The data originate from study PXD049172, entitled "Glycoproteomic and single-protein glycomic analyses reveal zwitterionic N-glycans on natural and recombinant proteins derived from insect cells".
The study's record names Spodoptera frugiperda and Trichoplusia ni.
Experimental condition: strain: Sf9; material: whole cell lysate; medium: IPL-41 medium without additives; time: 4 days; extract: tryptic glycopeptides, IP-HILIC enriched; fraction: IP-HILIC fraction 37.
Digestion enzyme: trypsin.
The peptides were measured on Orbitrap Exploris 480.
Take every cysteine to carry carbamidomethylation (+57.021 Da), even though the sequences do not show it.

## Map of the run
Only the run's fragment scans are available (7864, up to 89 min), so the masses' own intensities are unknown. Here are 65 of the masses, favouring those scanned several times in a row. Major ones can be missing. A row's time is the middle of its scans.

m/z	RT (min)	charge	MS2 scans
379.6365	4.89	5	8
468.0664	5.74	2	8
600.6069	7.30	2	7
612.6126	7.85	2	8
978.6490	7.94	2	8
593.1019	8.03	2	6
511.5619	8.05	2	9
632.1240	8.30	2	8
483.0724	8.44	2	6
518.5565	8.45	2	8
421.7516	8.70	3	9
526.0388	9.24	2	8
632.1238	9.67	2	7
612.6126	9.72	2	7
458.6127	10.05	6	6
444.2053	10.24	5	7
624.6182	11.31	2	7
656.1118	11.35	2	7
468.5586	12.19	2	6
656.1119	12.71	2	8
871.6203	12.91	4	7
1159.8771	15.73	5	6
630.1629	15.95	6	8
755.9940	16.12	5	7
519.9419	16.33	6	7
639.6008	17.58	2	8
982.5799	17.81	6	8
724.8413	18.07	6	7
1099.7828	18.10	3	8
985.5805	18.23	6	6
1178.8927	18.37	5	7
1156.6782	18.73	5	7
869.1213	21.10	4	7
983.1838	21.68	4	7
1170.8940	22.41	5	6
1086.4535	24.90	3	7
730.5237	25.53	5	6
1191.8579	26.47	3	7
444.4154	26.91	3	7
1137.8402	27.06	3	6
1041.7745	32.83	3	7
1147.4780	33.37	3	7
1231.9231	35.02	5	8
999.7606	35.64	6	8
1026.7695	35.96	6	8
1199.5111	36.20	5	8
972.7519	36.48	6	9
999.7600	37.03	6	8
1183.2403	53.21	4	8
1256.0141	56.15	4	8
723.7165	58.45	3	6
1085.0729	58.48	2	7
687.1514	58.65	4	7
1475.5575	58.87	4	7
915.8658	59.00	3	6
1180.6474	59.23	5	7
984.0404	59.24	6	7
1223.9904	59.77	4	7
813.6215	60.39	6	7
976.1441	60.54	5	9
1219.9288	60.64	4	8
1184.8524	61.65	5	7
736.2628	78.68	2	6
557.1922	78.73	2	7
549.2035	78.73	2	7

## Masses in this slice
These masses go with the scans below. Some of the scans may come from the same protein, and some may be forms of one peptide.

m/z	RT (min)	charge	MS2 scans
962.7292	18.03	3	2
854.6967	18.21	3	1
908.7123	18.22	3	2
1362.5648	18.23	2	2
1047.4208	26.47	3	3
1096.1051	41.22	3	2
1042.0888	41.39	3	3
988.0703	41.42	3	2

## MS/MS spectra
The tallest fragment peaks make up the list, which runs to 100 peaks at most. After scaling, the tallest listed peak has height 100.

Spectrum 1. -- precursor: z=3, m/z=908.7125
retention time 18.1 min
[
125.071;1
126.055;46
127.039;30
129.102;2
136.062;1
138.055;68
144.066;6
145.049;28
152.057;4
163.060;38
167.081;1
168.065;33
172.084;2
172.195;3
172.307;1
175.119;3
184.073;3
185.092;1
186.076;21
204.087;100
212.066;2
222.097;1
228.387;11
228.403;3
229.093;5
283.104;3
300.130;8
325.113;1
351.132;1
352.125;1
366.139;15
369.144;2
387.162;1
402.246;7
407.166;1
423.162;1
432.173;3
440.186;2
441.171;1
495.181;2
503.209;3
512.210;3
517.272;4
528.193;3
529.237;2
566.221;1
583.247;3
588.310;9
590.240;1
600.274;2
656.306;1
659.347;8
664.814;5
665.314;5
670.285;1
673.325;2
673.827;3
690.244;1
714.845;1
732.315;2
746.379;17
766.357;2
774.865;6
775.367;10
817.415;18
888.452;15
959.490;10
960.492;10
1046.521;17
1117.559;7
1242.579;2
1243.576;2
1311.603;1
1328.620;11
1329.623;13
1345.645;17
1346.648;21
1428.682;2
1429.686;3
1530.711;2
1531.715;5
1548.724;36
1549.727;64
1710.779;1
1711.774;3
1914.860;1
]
Candidate peptides:
* NN[Glycan:HexNAc2Hex6]ASAAASAADNLR [90%]
Fragment matches:
- 138.055: HexNAc fragment oxonium
- 144.066: HexNAc fragment oxonium
- 168.065: HexNAc-2H2O oxonium
- 175.119: y1
- 186.076: HexNAc-H2O oxonium
- 204.087: HexNAc oxonium
- 212.066: b2-17
- 229.093: b2
- 283.104: b3-17
- 300.130: b3
- 366.139: HexHexNAc oxonium
- 387.162: b4
- 402.246: y3
- 440.186: b5-18
- 441.171: b5-17
- 512.210: b6-17
- 517.272: y4
- 528.193: Hex2HexNAc oxonium
- 529.237: b6
- 583.247: b7-17
- 588.310: y5
- 600.274: b7
- 659.347: y6
- 670.285: b8-17
- 673.325: Y0(2+)
- 673.827: Y0(2+) M+1
- 746.379: y7
- 774.865: Y1(2+)
- 775.367: Y1(2+) M+1
- 817.415: y8
- 888.452: y9
- 959.490: y10
- 960.492: y10 M+1
- 1046.521: y11
- 1117.559: y12
- 1345.645: Y0
- 1346.648: Y0 M+1
- 1548.724: Y1
- 1549.727: Y1 M+1

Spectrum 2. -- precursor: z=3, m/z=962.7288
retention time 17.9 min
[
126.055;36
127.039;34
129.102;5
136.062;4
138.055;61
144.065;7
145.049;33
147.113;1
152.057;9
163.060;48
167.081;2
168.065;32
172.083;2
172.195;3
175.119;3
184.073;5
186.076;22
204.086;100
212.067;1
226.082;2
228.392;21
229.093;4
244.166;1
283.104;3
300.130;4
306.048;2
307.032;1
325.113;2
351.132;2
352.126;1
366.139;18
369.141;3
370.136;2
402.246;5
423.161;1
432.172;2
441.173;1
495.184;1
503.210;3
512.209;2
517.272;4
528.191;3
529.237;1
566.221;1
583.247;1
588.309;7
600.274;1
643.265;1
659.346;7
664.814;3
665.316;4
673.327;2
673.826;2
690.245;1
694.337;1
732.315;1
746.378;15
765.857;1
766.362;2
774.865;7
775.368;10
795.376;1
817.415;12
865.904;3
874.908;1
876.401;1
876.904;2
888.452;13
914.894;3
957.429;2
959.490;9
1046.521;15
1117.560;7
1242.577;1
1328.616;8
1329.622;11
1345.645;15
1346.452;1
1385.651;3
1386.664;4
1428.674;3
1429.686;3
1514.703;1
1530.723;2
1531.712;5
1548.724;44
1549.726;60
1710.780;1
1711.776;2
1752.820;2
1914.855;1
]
Candidate peptides:
* NN[Glycan:HexNAc2Hex7]ASAAASAADNLR [90%]
Fragment matches:
- 138.055: HexNAc fragment oxonium
- 144.065: HexNAc fragment oxonium
- 168.065: HexNAc-2H2O oxonium
- 175.119: y1
- 186.076: HexNAc-H2O oxonium
- 204.086: HexNAc oxonium
- 212.067: b2-17
- 229.093: b2
- 283.104: b3-17
- 300.130: b3
- 366.139: HexHexNAc oxonium
- 370.136: b4-17
- 402.246: y3
- 441.173: b5-17
- 512.209: b6-17
- 517.272: y4
- 528.191: Hex2HexNAc oxonium
- 529.237: b6
- 583.247: b7-17
- 588.309: y5
- 600.274: b7
- 659.346: y6
- 673.327: Y0(2+)
- 673.826: Y0(2+) M+1
- 746.378: y7
- 774.865: Y1(2+)
- 775.368: Y1(2+) M+1
- 817.415: y8
- 876.401: Y2(2+)
- 876.904: Y2(2+) M+1
- 888.452: y9
- 957.429: Y3(2+)
- 959.490: y10
- 1046.521: y11
- 1117.560: y12
- 1345.645: Y0
- 1548.724: Y1
- 1549.726: Y1 M+1

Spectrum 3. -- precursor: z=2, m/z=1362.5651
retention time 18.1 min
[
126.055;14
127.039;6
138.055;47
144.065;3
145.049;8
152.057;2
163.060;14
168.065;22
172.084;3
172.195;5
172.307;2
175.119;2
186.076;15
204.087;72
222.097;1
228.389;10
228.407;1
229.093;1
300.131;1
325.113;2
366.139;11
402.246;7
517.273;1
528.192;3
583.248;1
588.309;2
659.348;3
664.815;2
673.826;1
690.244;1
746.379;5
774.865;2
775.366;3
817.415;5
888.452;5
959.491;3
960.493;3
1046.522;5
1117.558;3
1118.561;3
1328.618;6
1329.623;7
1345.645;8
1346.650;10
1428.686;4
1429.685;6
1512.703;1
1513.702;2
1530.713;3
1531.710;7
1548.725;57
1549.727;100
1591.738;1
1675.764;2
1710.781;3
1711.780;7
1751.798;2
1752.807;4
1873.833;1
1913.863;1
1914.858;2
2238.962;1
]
Candidate peptides:
* NN[Glycan:HexNAc2Hex6]ASAAASAADNLR [90%]
Fragment matches:
- 138.055: HexNAc fragment oxonium
- 144.065: HexNAc fragment oxonium
- 168.065: HexNAc-2H2O oxonium
- 175.119: y1
- 186.076: HexNAc-H2O oxonium
- 204.087: HexNAc oxonium
- 229.093: b2
- 300.131: b3
- 366.139: HexHexNAc oxonium
- 402.246: y3
- 517.273: y4
- 528.192: Hex2HexNAc oxonium
- 583.248: b7-17
- 588.309: y5
- 659.348: y6
- 746.379: y7
- 774.865: Y1(2+)
- 817.415: y8
- 888.452: y9
- 959.491: y10
- 1046.522: y11
- 1117.558: y12
- 1118.561: y12 M+1
- 1345.645: Y0
- 1346.650: Y0 M+1
- 1548.725: Y1
- 1549.727: Y1 M+1
- 1751.798: Y2
- 1752.807: Y2 M+1
- 1913.863: Y3
- 1914.858: Y3 M+1

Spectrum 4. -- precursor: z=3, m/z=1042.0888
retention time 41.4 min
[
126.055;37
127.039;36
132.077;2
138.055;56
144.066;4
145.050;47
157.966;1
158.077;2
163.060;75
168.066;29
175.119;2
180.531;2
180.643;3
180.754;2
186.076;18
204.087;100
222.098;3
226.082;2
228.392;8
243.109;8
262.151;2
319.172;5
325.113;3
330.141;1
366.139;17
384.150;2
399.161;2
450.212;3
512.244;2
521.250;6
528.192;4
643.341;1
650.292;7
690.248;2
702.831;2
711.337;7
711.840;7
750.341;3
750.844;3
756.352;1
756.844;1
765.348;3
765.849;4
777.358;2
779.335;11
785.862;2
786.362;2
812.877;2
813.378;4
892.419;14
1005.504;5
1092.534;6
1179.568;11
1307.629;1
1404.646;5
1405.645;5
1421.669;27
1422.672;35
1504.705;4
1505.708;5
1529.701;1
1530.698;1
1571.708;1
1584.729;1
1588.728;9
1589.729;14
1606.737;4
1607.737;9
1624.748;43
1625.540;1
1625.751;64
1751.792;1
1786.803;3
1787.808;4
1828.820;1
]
Candidate peptides:
* N[Glycan:HexNAc2Hex8]QSSILEEAMGSR [90%]
Fragment matches:
- 138.055: HexNAc fragment oxonium
- 144.066: HexNAc fragment oxonium
- 168.066: HexNAc-2H2O oxonium
- 175.119: y1
- 186.076: HexNAc-H2O oxonium
- 204.087: HexNAc oxonium
- 226.082: b2-17
- 243.109: b2
- 262.151: y2
- 319.172: y3
- 330.141: b3
- 366.139: HexHexNAc oxonium
- 399.161: b4-18
- 450.212: y4
- 512.244: b5-18
- 521.250: y5
- 528.192: Hex2HexNAc oxonium
- 643.341: b6
- 650.292: y6
- 711.337: Y0(2+)
- 711.840: Y0(2+) M+1
- 779.335: y7
- 812.877: Y1(2+)
- 813.378: Y1(2+) M+1
- 892.419: y8
- 1005.504: y9
- 1092.534: y10
- 1179.568: y11
- 1307.629: y12
- 1421.669: Y0
- 1422.672: Y0 M+1
- 1624.748: Y1
- 1625.751: Y1 M+1

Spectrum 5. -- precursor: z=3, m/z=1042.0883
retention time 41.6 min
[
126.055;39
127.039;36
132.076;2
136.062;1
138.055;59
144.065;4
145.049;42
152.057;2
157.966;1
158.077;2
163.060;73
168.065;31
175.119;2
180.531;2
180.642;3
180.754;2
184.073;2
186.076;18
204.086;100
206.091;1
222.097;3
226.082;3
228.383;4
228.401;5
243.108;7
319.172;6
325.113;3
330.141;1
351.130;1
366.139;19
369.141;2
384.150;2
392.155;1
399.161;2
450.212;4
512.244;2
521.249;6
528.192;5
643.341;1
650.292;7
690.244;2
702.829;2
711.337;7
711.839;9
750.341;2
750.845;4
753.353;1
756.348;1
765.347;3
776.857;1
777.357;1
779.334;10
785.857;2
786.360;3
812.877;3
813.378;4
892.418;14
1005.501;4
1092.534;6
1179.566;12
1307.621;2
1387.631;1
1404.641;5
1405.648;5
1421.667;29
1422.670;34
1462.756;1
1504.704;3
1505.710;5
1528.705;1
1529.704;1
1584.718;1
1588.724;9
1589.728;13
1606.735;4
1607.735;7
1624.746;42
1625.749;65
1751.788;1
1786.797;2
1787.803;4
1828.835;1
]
Candidate peptides:
* N[Glycan:HexNAc2Hex8]QSSILEEAMGSR [90%]
Fragment matches:
- 138.055: HexNAc fragment oxonium
- 144.065: HexNAc fragment oxonium
- 168.065: HexNAc-2H2O oxonium
- 175.119: y1
- 186.076: HexNAc-H2O oxonium
- 204.086: HexNAc oxonium
- 226.082: b2-17
- 243.108: b2
- 319.172: y3
- 330.141: b3
- 366.139: HexHexNAc oxonium
- 399.161: b4-18
- 450.212: y4
- 512.244: b5-18
- 521.249: y5
- 528.192: Hex2HexNAc oxonium
- 643.341: b6
- 650.292: y6
- 711.337: Y0(2+)
- 711.839: Y0(2+) M+1
- 779.334: y7
- 812.877: Y1(2+)
- 813.378: Y1(2+) M+1
- 892.418: y8
- 1005.501: y9
- 1092.534: y10
- 1179.566: y11
- 1307.621: y12
- 1421.667: Y0
- 1422.670: Y0 M+1
- 1624.746: Y1
- 1625.749: Y1 M+1

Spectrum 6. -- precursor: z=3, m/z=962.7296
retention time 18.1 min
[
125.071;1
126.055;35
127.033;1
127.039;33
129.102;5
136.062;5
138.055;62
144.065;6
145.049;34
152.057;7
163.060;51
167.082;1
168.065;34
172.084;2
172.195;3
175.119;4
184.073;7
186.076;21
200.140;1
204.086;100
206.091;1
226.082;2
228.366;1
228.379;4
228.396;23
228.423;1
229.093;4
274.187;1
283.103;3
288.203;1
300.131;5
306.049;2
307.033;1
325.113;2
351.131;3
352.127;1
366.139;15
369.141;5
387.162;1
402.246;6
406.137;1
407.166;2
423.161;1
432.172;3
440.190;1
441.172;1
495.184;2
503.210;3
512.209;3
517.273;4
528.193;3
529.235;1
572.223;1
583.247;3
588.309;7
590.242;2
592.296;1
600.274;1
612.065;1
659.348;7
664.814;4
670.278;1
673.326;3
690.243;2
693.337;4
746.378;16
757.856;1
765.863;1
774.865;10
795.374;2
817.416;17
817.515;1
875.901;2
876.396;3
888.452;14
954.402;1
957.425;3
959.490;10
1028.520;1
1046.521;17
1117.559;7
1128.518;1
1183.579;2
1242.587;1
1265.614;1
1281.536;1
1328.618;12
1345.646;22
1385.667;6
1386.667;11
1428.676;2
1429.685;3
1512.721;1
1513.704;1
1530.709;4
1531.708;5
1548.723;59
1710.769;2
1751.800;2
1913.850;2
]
Candidate peptides:
* NN[Glycan:HexNAc2Hex7]ASAAASAADNLR [90%]
Fragment matches:
- 138.055: HexNAc fragment oxonium
- 144.065: HexNAc fragment oxonium
- 168.065: HexNAc-2H2O oxonium
- 175.119: y1
- 186.076: HexNAc-H2O oxonium
- 204.086: HexNAc oxonium
- 229.093: b2
- 283.103: b3-17
- 288.203: y2
- 300.131: b3
- 366.139: HexHexNAc oxonium
- 387.162: b4
- 402.246: y3
- 440.190: b5-18
- 441.172: b5-17
- 512.209: b6-17
- 517.273: y4
- 528.193: Hex2HexNAc oxonium
- 529.235: b6
- 583.247: b7-17
- 588.309: y5
- 600.274: b7
- 659.348: y6
- 670.278: b8-17
- 673.326: Y0(2+)
- 746.378: y7
- 774.865: Y1(2+)
- 817.416: y8
- 888.452: y9
- 957.425: Y3(2+)
- 959.490: y10
- 1028.520: y11-18
- 1046.521: y11
- 1117.559: y12
- 1345.646: Y0
- 1548.723: Y1
- 1751.800: Y2
- 1913.850: Y3

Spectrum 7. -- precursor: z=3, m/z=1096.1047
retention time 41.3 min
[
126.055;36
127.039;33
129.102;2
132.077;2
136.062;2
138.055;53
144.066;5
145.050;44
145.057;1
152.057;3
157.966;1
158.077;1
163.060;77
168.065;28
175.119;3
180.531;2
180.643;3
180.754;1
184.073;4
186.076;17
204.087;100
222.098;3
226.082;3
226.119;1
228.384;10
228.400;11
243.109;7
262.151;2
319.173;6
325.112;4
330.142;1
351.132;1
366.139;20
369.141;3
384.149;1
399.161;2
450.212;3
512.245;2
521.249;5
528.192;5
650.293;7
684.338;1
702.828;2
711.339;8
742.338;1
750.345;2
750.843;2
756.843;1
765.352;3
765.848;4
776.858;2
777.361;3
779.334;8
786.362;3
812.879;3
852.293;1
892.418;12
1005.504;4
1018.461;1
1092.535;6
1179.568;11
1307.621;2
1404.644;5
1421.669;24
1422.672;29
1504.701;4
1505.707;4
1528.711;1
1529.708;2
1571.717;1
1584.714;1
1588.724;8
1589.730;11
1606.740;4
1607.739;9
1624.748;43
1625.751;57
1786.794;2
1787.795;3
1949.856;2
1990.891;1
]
Candidate peptides:
* N[Glycan:HexNAc2Hex9]QSSILEEAMGSR [90%]
Fragment matches:
- 138.055: HexNAc fragment oxonium
- 144.066: HexNAc fragment oxonium
- 168.065: HexNAc-2H2O oxonium
- 175.119: y1
- 186.076: HexNAc-H2O oxonium
- 204.087: HexNAc oxonium
- 226.082: b2-17
- 243.109: b2
- 262.151: y2
- 319.173: y3
- 330.142: b3
- 366.139: HexHexNAc oxonium
- 399.161: b4-18
- 450.212: y4
- 512.245: b5-18
- 521.249: y5
- 528.192: Hex2HexNAc oxonium
- 650.293: y6
- 711.339: Y0(2+)
- 779.334: y7
- 812.879: Y1(2+)
- 892.418: y8
- 1005.504: y9
- 1092.535: y10
- 1179.568: y11
- 1307.621: y12
- 1421.669: Y0
- 1422.672: Y0 M+1
- 1624.748: Y1
- 1625.751: Y1 M+1

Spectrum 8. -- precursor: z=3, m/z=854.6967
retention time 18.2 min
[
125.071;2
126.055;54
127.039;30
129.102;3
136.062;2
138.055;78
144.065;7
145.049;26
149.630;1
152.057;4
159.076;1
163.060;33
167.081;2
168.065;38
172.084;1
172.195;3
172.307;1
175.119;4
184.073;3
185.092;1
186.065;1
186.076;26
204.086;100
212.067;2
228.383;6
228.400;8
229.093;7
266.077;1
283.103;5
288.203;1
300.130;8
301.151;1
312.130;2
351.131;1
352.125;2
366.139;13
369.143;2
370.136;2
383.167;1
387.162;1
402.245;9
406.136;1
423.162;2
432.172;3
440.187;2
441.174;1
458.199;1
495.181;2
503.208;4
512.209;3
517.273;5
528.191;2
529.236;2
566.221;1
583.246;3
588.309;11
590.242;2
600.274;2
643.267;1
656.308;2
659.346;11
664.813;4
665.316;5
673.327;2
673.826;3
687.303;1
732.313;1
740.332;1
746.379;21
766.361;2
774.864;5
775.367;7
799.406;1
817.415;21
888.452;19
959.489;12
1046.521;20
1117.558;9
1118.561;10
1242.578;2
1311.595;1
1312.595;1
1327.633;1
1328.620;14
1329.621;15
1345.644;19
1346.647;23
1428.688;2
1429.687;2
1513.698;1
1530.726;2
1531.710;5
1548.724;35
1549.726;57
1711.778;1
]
Candidate peptides:
* NN[Glycan:HexNAc2Hex5]ASAAASAADNLR [90%]
Fragment matches:
- 138.055: HexNAc fragment oxonium
- 144.065: HexNAc fragment oxonium
- 159.076: int AS
- 168.065: HexNAc-2H2O oxonium
- 175.119: y1
- 186.076: HexNAc-H2O oxonium
- 204.086: HexNAc oxonium
- 212.067: b2-17
- 229.093: b2
- 283.103: b3-17
- 288.203: y2
- 300.130: b3
- 301.151: int ASAA
- 366.139: HexHexNAc oxonium
- 370.136: b4-17
- 387.162: b4
- 402.245: y3
- 440.187: b5-18
- 441.174: b5-17
- 458.199: b5
- 512.209: b6-17
- 517.273: y4
- 528.191: Hex2HexNAc oxonium
- 529.236: b6
- 583.246: b7-17
- 588.309: y5
- 600.274: b7
- 659.346: y6
- 673.327: Y0(2+)
- 687.303: b8
- 740.332: b9-18
- 746.379: y7
- 774.864: Y1(2+)
- 775.367: Y1(2+) M+1
- 799.406: y8-18
- 817.415: y8
- 888.452: y9
- 959.489: y10
- 1046.521: y11
- 1117.558: y12
- 1118.561: y12 M+1
- 1345.644: Y0
- 1346.647: Y0 M+1
- 1548.724: Y1
- 1549.726: Y1 M+1

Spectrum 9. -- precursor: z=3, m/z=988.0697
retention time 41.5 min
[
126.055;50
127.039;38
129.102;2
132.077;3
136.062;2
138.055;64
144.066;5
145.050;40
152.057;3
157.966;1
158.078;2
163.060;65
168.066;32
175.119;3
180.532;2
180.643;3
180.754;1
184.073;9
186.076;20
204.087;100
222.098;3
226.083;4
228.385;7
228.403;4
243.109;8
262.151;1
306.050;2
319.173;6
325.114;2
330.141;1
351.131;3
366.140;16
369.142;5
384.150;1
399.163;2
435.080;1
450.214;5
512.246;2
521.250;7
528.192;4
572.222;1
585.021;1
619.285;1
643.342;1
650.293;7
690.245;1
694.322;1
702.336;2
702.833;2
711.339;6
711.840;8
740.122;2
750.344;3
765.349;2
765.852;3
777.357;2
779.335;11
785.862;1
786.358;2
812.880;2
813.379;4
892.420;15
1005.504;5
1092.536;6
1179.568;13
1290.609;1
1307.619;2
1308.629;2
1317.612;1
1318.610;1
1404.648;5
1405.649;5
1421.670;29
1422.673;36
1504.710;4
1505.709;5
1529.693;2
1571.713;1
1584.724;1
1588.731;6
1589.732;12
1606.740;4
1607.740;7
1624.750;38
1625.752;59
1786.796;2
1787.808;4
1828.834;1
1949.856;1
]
Candidate peptides:
* N[Glycan:HexNAc2Hex7]QSSILEEAMGSR [90%]
Fragment matches:
- 138.055: HexNAc fragment oxonium
- 144.066: HexNAc fragment oxonium
- 168.066: HexNAc-2H2O oxonium
- 175.119: y1
- 186.076: HexNAc-H2O oxonium
- 204.087: HexNAc oxonium
- 226.083: b2-17
- 243.109: b2
- 262.151: y2
- 319.173: y3
- 330.141: b3
- 366.140: HexHexNAc oxonium
- 399.163: b4-18
- 450.214: y4
- 512.246: b5-18
- 521.250: y5
- 528.192: Hex2HexNAc oxonium
- 643.342: b6
- 650.293: y6
- 711.339: Y0(2+)
- 711.840: Y0(2+) M+1
- 779.335: y7
- 812.880: Y1(2+)
- 813.379: Y1(2+) M+1
- 892.420: y8
- 1005.504: y9
- 1092.536: y10
- 1179.568: y11
- 1290.609: y12-17
- 1307.619: y12
- 1308.629: y12 M+1
- 1421.670: Y0
- 1422.673: Y0 M+1
- 1624.750: Y1
- 1625.752: Y1 M+1

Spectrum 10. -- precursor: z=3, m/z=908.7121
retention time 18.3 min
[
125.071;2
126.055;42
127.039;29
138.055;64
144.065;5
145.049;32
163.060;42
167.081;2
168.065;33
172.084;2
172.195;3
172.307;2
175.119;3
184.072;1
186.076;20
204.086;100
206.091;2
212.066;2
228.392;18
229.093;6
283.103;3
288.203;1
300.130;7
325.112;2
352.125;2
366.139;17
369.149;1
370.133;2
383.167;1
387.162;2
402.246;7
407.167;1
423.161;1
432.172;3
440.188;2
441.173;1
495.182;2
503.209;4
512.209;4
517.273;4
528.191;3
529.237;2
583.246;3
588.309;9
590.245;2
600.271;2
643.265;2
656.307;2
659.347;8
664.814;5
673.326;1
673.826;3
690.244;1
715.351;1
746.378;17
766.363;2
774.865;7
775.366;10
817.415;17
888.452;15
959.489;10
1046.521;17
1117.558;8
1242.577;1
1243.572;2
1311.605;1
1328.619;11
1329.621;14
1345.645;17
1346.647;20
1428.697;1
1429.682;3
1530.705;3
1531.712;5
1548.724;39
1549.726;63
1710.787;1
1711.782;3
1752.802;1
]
Candidate peptides:
* NN[Glycan:HexNAc2Hex6]ASAAASAADNLR [90%]
Fragment matches:
- 138.055: HexNAc fragment oxonium
- 144.065: HexNAc fragment oxonium
- 168.065: HexNAc-2H2O oxonium
- 175.119: y1
- 186.076: HexNAc-H2O oxonium
- 204.086: HexNAc oxonium
- 212.066: b2-17
- 229.093: b2
- 283.103: b3-17
- 288.203: y2
- 300.130: b3
- 366.139: HexHexNAc oxonium
- 369.149: b4-18
- 370.133: b4-17
- 387.162: b4
- 402.246: y3
- 440.188: b5-18
- 441.173: b5-17
- 512.209: b6-17
- 517.273: y4
- 528.191: Hex2HexNAc oxonium
- 529.237: b6
- 583.246: b7-17
- 588.309: y5
- 600.271: b7
- 659.347: y6
- 673.326: Y0(2+)
- 746.378: y7
- 774.865: Y1(2+)
- 775.366: Y1(2+) M+1
- 817.415: y8
- 888.452: y9
- 959.489: y10
- 1046.521: y11
- 1117.558: y12
- 1345.645: Y0
- 1346.647: Y0 M+1
- 1548.724: Y1
- 1549.726: Y1 M+1

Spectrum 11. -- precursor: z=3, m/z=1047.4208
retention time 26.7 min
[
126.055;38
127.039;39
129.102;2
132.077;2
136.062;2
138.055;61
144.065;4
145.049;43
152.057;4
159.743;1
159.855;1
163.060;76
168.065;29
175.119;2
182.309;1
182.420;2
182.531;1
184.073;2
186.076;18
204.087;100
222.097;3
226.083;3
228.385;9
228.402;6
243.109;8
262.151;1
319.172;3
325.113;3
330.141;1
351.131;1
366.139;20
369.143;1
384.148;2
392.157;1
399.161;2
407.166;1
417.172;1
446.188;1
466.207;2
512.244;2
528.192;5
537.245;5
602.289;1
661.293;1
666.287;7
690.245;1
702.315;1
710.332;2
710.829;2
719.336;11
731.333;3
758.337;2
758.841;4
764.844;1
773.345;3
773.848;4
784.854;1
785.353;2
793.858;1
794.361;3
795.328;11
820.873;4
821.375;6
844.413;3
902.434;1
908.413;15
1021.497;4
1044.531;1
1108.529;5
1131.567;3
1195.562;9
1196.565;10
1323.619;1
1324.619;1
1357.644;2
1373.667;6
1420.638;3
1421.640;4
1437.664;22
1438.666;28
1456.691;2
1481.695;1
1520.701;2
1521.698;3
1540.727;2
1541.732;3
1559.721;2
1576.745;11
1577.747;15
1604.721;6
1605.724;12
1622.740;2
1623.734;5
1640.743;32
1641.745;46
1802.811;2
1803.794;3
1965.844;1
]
Candidate peptides:
* N[Glycan:HexNAc2Hex8]QSSILEEAM[Oxidation]GSR [90%]
Fragment matches:
- 138.055: HexNAc fragment oxonium
- 144.065: HexNAc fragment oxonium
- 168.065: HexNAc-2H2O oxonium
- 175.119: y1
- 186.076: HexNAc-H2O oxonium
- 204.087: HexNAc oxonium
- 226.083: b2-17
- 243.109: b2
- 262.151: y2
- 319.172: y3
- 330.141: b3
- 366.139: HexHexNAc oxonium
- 399.161: b4-18
- 417.172: b4
- 466.207: y4
- 512.244: b5-18
- 528.192: Hex2HexNAc oxonium
- 537.245: y5
- 602.289: y6-64
- 666.287: y6
- 719.336: Y0(2+)
- 731.333: y7-64
- 795.328: y7
- 820.873: Y1(2+)
- 821.375: Y1(2+) M+1
- 844.413: y8-64
- 908.413: y8
- 1021.497: y9
- 1044.531: y10-64
- 1108.529: y10
- 1131.567: y11-64
- 1195.562: y11
- 1196.565: y11 M+1
- 1323.619: y12
- 1324.619: y12 M+1
- 1437.664: Y0
- 1438.666: Y0 M+1
- 1640.743: Y1
- 1641.745: Y1 M+1

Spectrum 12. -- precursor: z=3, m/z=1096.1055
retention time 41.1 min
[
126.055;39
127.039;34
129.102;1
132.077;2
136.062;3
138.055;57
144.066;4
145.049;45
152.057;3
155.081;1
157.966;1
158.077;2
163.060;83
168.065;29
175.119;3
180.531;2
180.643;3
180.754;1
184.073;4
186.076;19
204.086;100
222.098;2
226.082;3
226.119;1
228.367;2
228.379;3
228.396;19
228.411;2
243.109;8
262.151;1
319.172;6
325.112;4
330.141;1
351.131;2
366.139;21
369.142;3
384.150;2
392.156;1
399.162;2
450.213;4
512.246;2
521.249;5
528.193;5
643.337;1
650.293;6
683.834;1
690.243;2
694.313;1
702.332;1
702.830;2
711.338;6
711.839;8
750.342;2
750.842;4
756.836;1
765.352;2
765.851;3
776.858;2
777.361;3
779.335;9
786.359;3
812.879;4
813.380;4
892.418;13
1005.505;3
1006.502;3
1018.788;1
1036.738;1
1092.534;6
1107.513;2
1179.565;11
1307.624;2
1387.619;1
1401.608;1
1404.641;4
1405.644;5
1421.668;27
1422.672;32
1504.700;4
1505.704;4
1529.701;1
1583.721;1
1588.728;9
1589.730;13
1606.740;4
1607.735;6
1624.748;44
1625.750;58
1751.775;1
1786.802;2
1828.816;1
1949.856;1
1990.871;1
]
Candidate peptides:
* N[Glycan:HexNAc2Hex9]QSSILEEAMGSR [90%]
Fragment matches:
- 138.055: HexNAc fragment oxonium
- 144.066: HexNAc fragment oxonium
- 168.065: HexNAc-2H2O oxonium
- 175.119: y1
- 186.076: HexNAc-H2O oxonium
- 204.086: HexNAc oxonium
- 226.082: b2-17
- 243.109: b2
- 262.151: y2
- 319.172: y3
- 330.141: b3
- 366.139: HexHexNAc oxonium
- 399.162: b4-18
- 450.213: y4
- 512.246: b5-18
- 521.249: y5
- 528.193: Hex2HexNAc oxonium
- 643.337: b6
- 650.293: y6
- 711.338: Y0(2+)
- 711.839: Y0(2+) M+1
- 779.335: y7
- 812.879: Y1(2+)
- 813.380: Y1(2+) M+1
- 892.418: y8
- 1005.505: y9
- 1006.502: y9 M+1
- 1092.534: y10
- 1179.565: y11
- 1307.624: y12
- 1421.668: Y0
- 1422.672: Y0 M+1
- 1624.748: Y1
- 1625.750: Y1 M+1

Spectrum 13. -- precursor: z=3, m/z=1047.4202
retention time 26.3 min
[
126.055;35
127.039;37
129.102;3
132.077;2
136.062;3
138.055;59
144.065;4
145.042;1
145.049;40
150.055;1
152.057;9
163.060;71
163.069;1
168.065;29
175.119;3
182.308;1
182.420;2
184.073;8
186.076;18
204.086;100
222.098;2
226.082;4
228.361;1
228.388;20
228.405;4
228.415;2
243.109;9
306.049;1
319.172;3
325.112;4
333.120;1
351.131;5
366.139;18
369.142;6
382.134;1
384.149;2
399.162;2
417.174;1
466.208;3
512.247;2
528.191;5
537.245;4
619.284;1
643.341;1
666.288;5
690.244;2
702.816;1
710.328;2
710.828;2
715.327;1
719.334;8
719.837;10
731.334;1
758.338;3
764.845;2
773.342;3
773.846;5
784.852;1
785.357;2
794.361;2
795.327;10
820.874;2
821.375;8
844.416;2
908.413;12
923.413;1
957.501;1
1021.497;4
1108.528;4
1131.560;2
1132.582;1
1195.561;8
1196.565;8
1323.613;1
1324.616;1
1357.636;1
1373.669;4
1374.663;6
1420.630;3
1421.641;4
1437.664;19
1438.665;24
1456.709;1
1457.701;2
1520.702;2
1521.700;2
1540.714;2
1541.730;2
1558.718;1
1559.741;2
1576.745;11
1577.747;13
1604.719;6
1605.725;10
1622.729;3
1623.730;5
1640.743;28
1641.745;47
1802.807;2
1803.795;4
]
Candidate peptides:
* N[Glycan:HexNAc2Hex8]QSSILEEAM[Oxidation]GSR [90%]
Fragment matches:
- 138.055: HexNAc fragment oxonium
- 144.065: HexNAc fragment oxonium
- 168.065: HexNAc-2H2O oxonium
- 175.119: y1
- 186.076: HexNAc-H2O oxonium
- 204.086: HexNAc oxonium
- 226.082: b2-17
- 243.109: b2
- 319.172: y3
- 366.139: HexHexNAc oxonium
- 399.162: b4-18
- 417.174: b4
- 466.208: y4
- 512.247: b5-18
- 528.191: Hex2HexNAc oxonium
- 537.245: y5
- 643.341: b6
- 666.288: y6
- 719.334: Y0(2+)
- 719.837: Y0(2+) M+1
- 731.334: y7-64
- 795.327: y7
- 820.874: Y1(2+)
- 844.416: y8-64
- 908.413: y8
- 957.501: y9-64
- 1021.497: y9
- 1108.528: y10
- 1131.560: y11-64
- 1195.561: y11
- 1196.565: y11 M+1
- 1323.613: y12
- 1324.616: y12 M+1
- 1437.664: Y0
- 1438.665: Y0 M+1
- 1640.743: Y1
- 1641.745: Y1 M+1

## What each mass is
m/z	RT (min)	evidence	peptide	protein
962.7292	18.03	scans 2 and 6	NN[Glycan:HexNAc2Hex7]ASAAASAADNLR	Protein tweety homolog (A0A9R0F688)
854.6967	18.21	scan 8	NN[Glycan:HexNAc2Hex5]ASAAASAADNLR	Protein tweety homolog (A0A9R0F688)
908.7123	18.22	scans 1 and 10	NN[Glycan:HexNAc2Hex6]ASAAASAADNLR	Protein tweety homolog (A0A9R0F688)
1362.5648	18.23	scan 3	NN[Glycan:HexNAc2Hex6]ASAAASAADNLR	Protein tweety homolog (A0A9R0F688)
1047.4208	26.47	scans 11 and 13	N[Glycan:HexNAc2Hex8]QSSILEEAM[Oxidation]GSR	Protein tweety homolog (A0A9R0F688)
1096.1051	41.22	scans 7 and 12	N[Glycan:HexNAc2Hex9]QSSILEEAMGSR	Protein tweety homolog (A0A9R0F688)
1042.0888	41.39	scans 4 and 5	N[Glycan:HexNAc2Hex8]QSSILEEAMGSR	Protein tweety homolog (A0A9R0F688)
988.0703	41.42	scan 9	N[Glycan:HexNAc2Hex7]QSSILEEAMGSR	Protein tweety homolog (A0A9R0F688)

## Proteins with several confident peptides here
- Scans 1, 2, 3, 4, 5, 6, 7, 8, 9, 10, 11, 12 and 13: 2 peptides of Protein tweety homolog (LOC118264131, A0A9R0F688). These scans cover residues 135-147 and 181-194 of its 550 residues.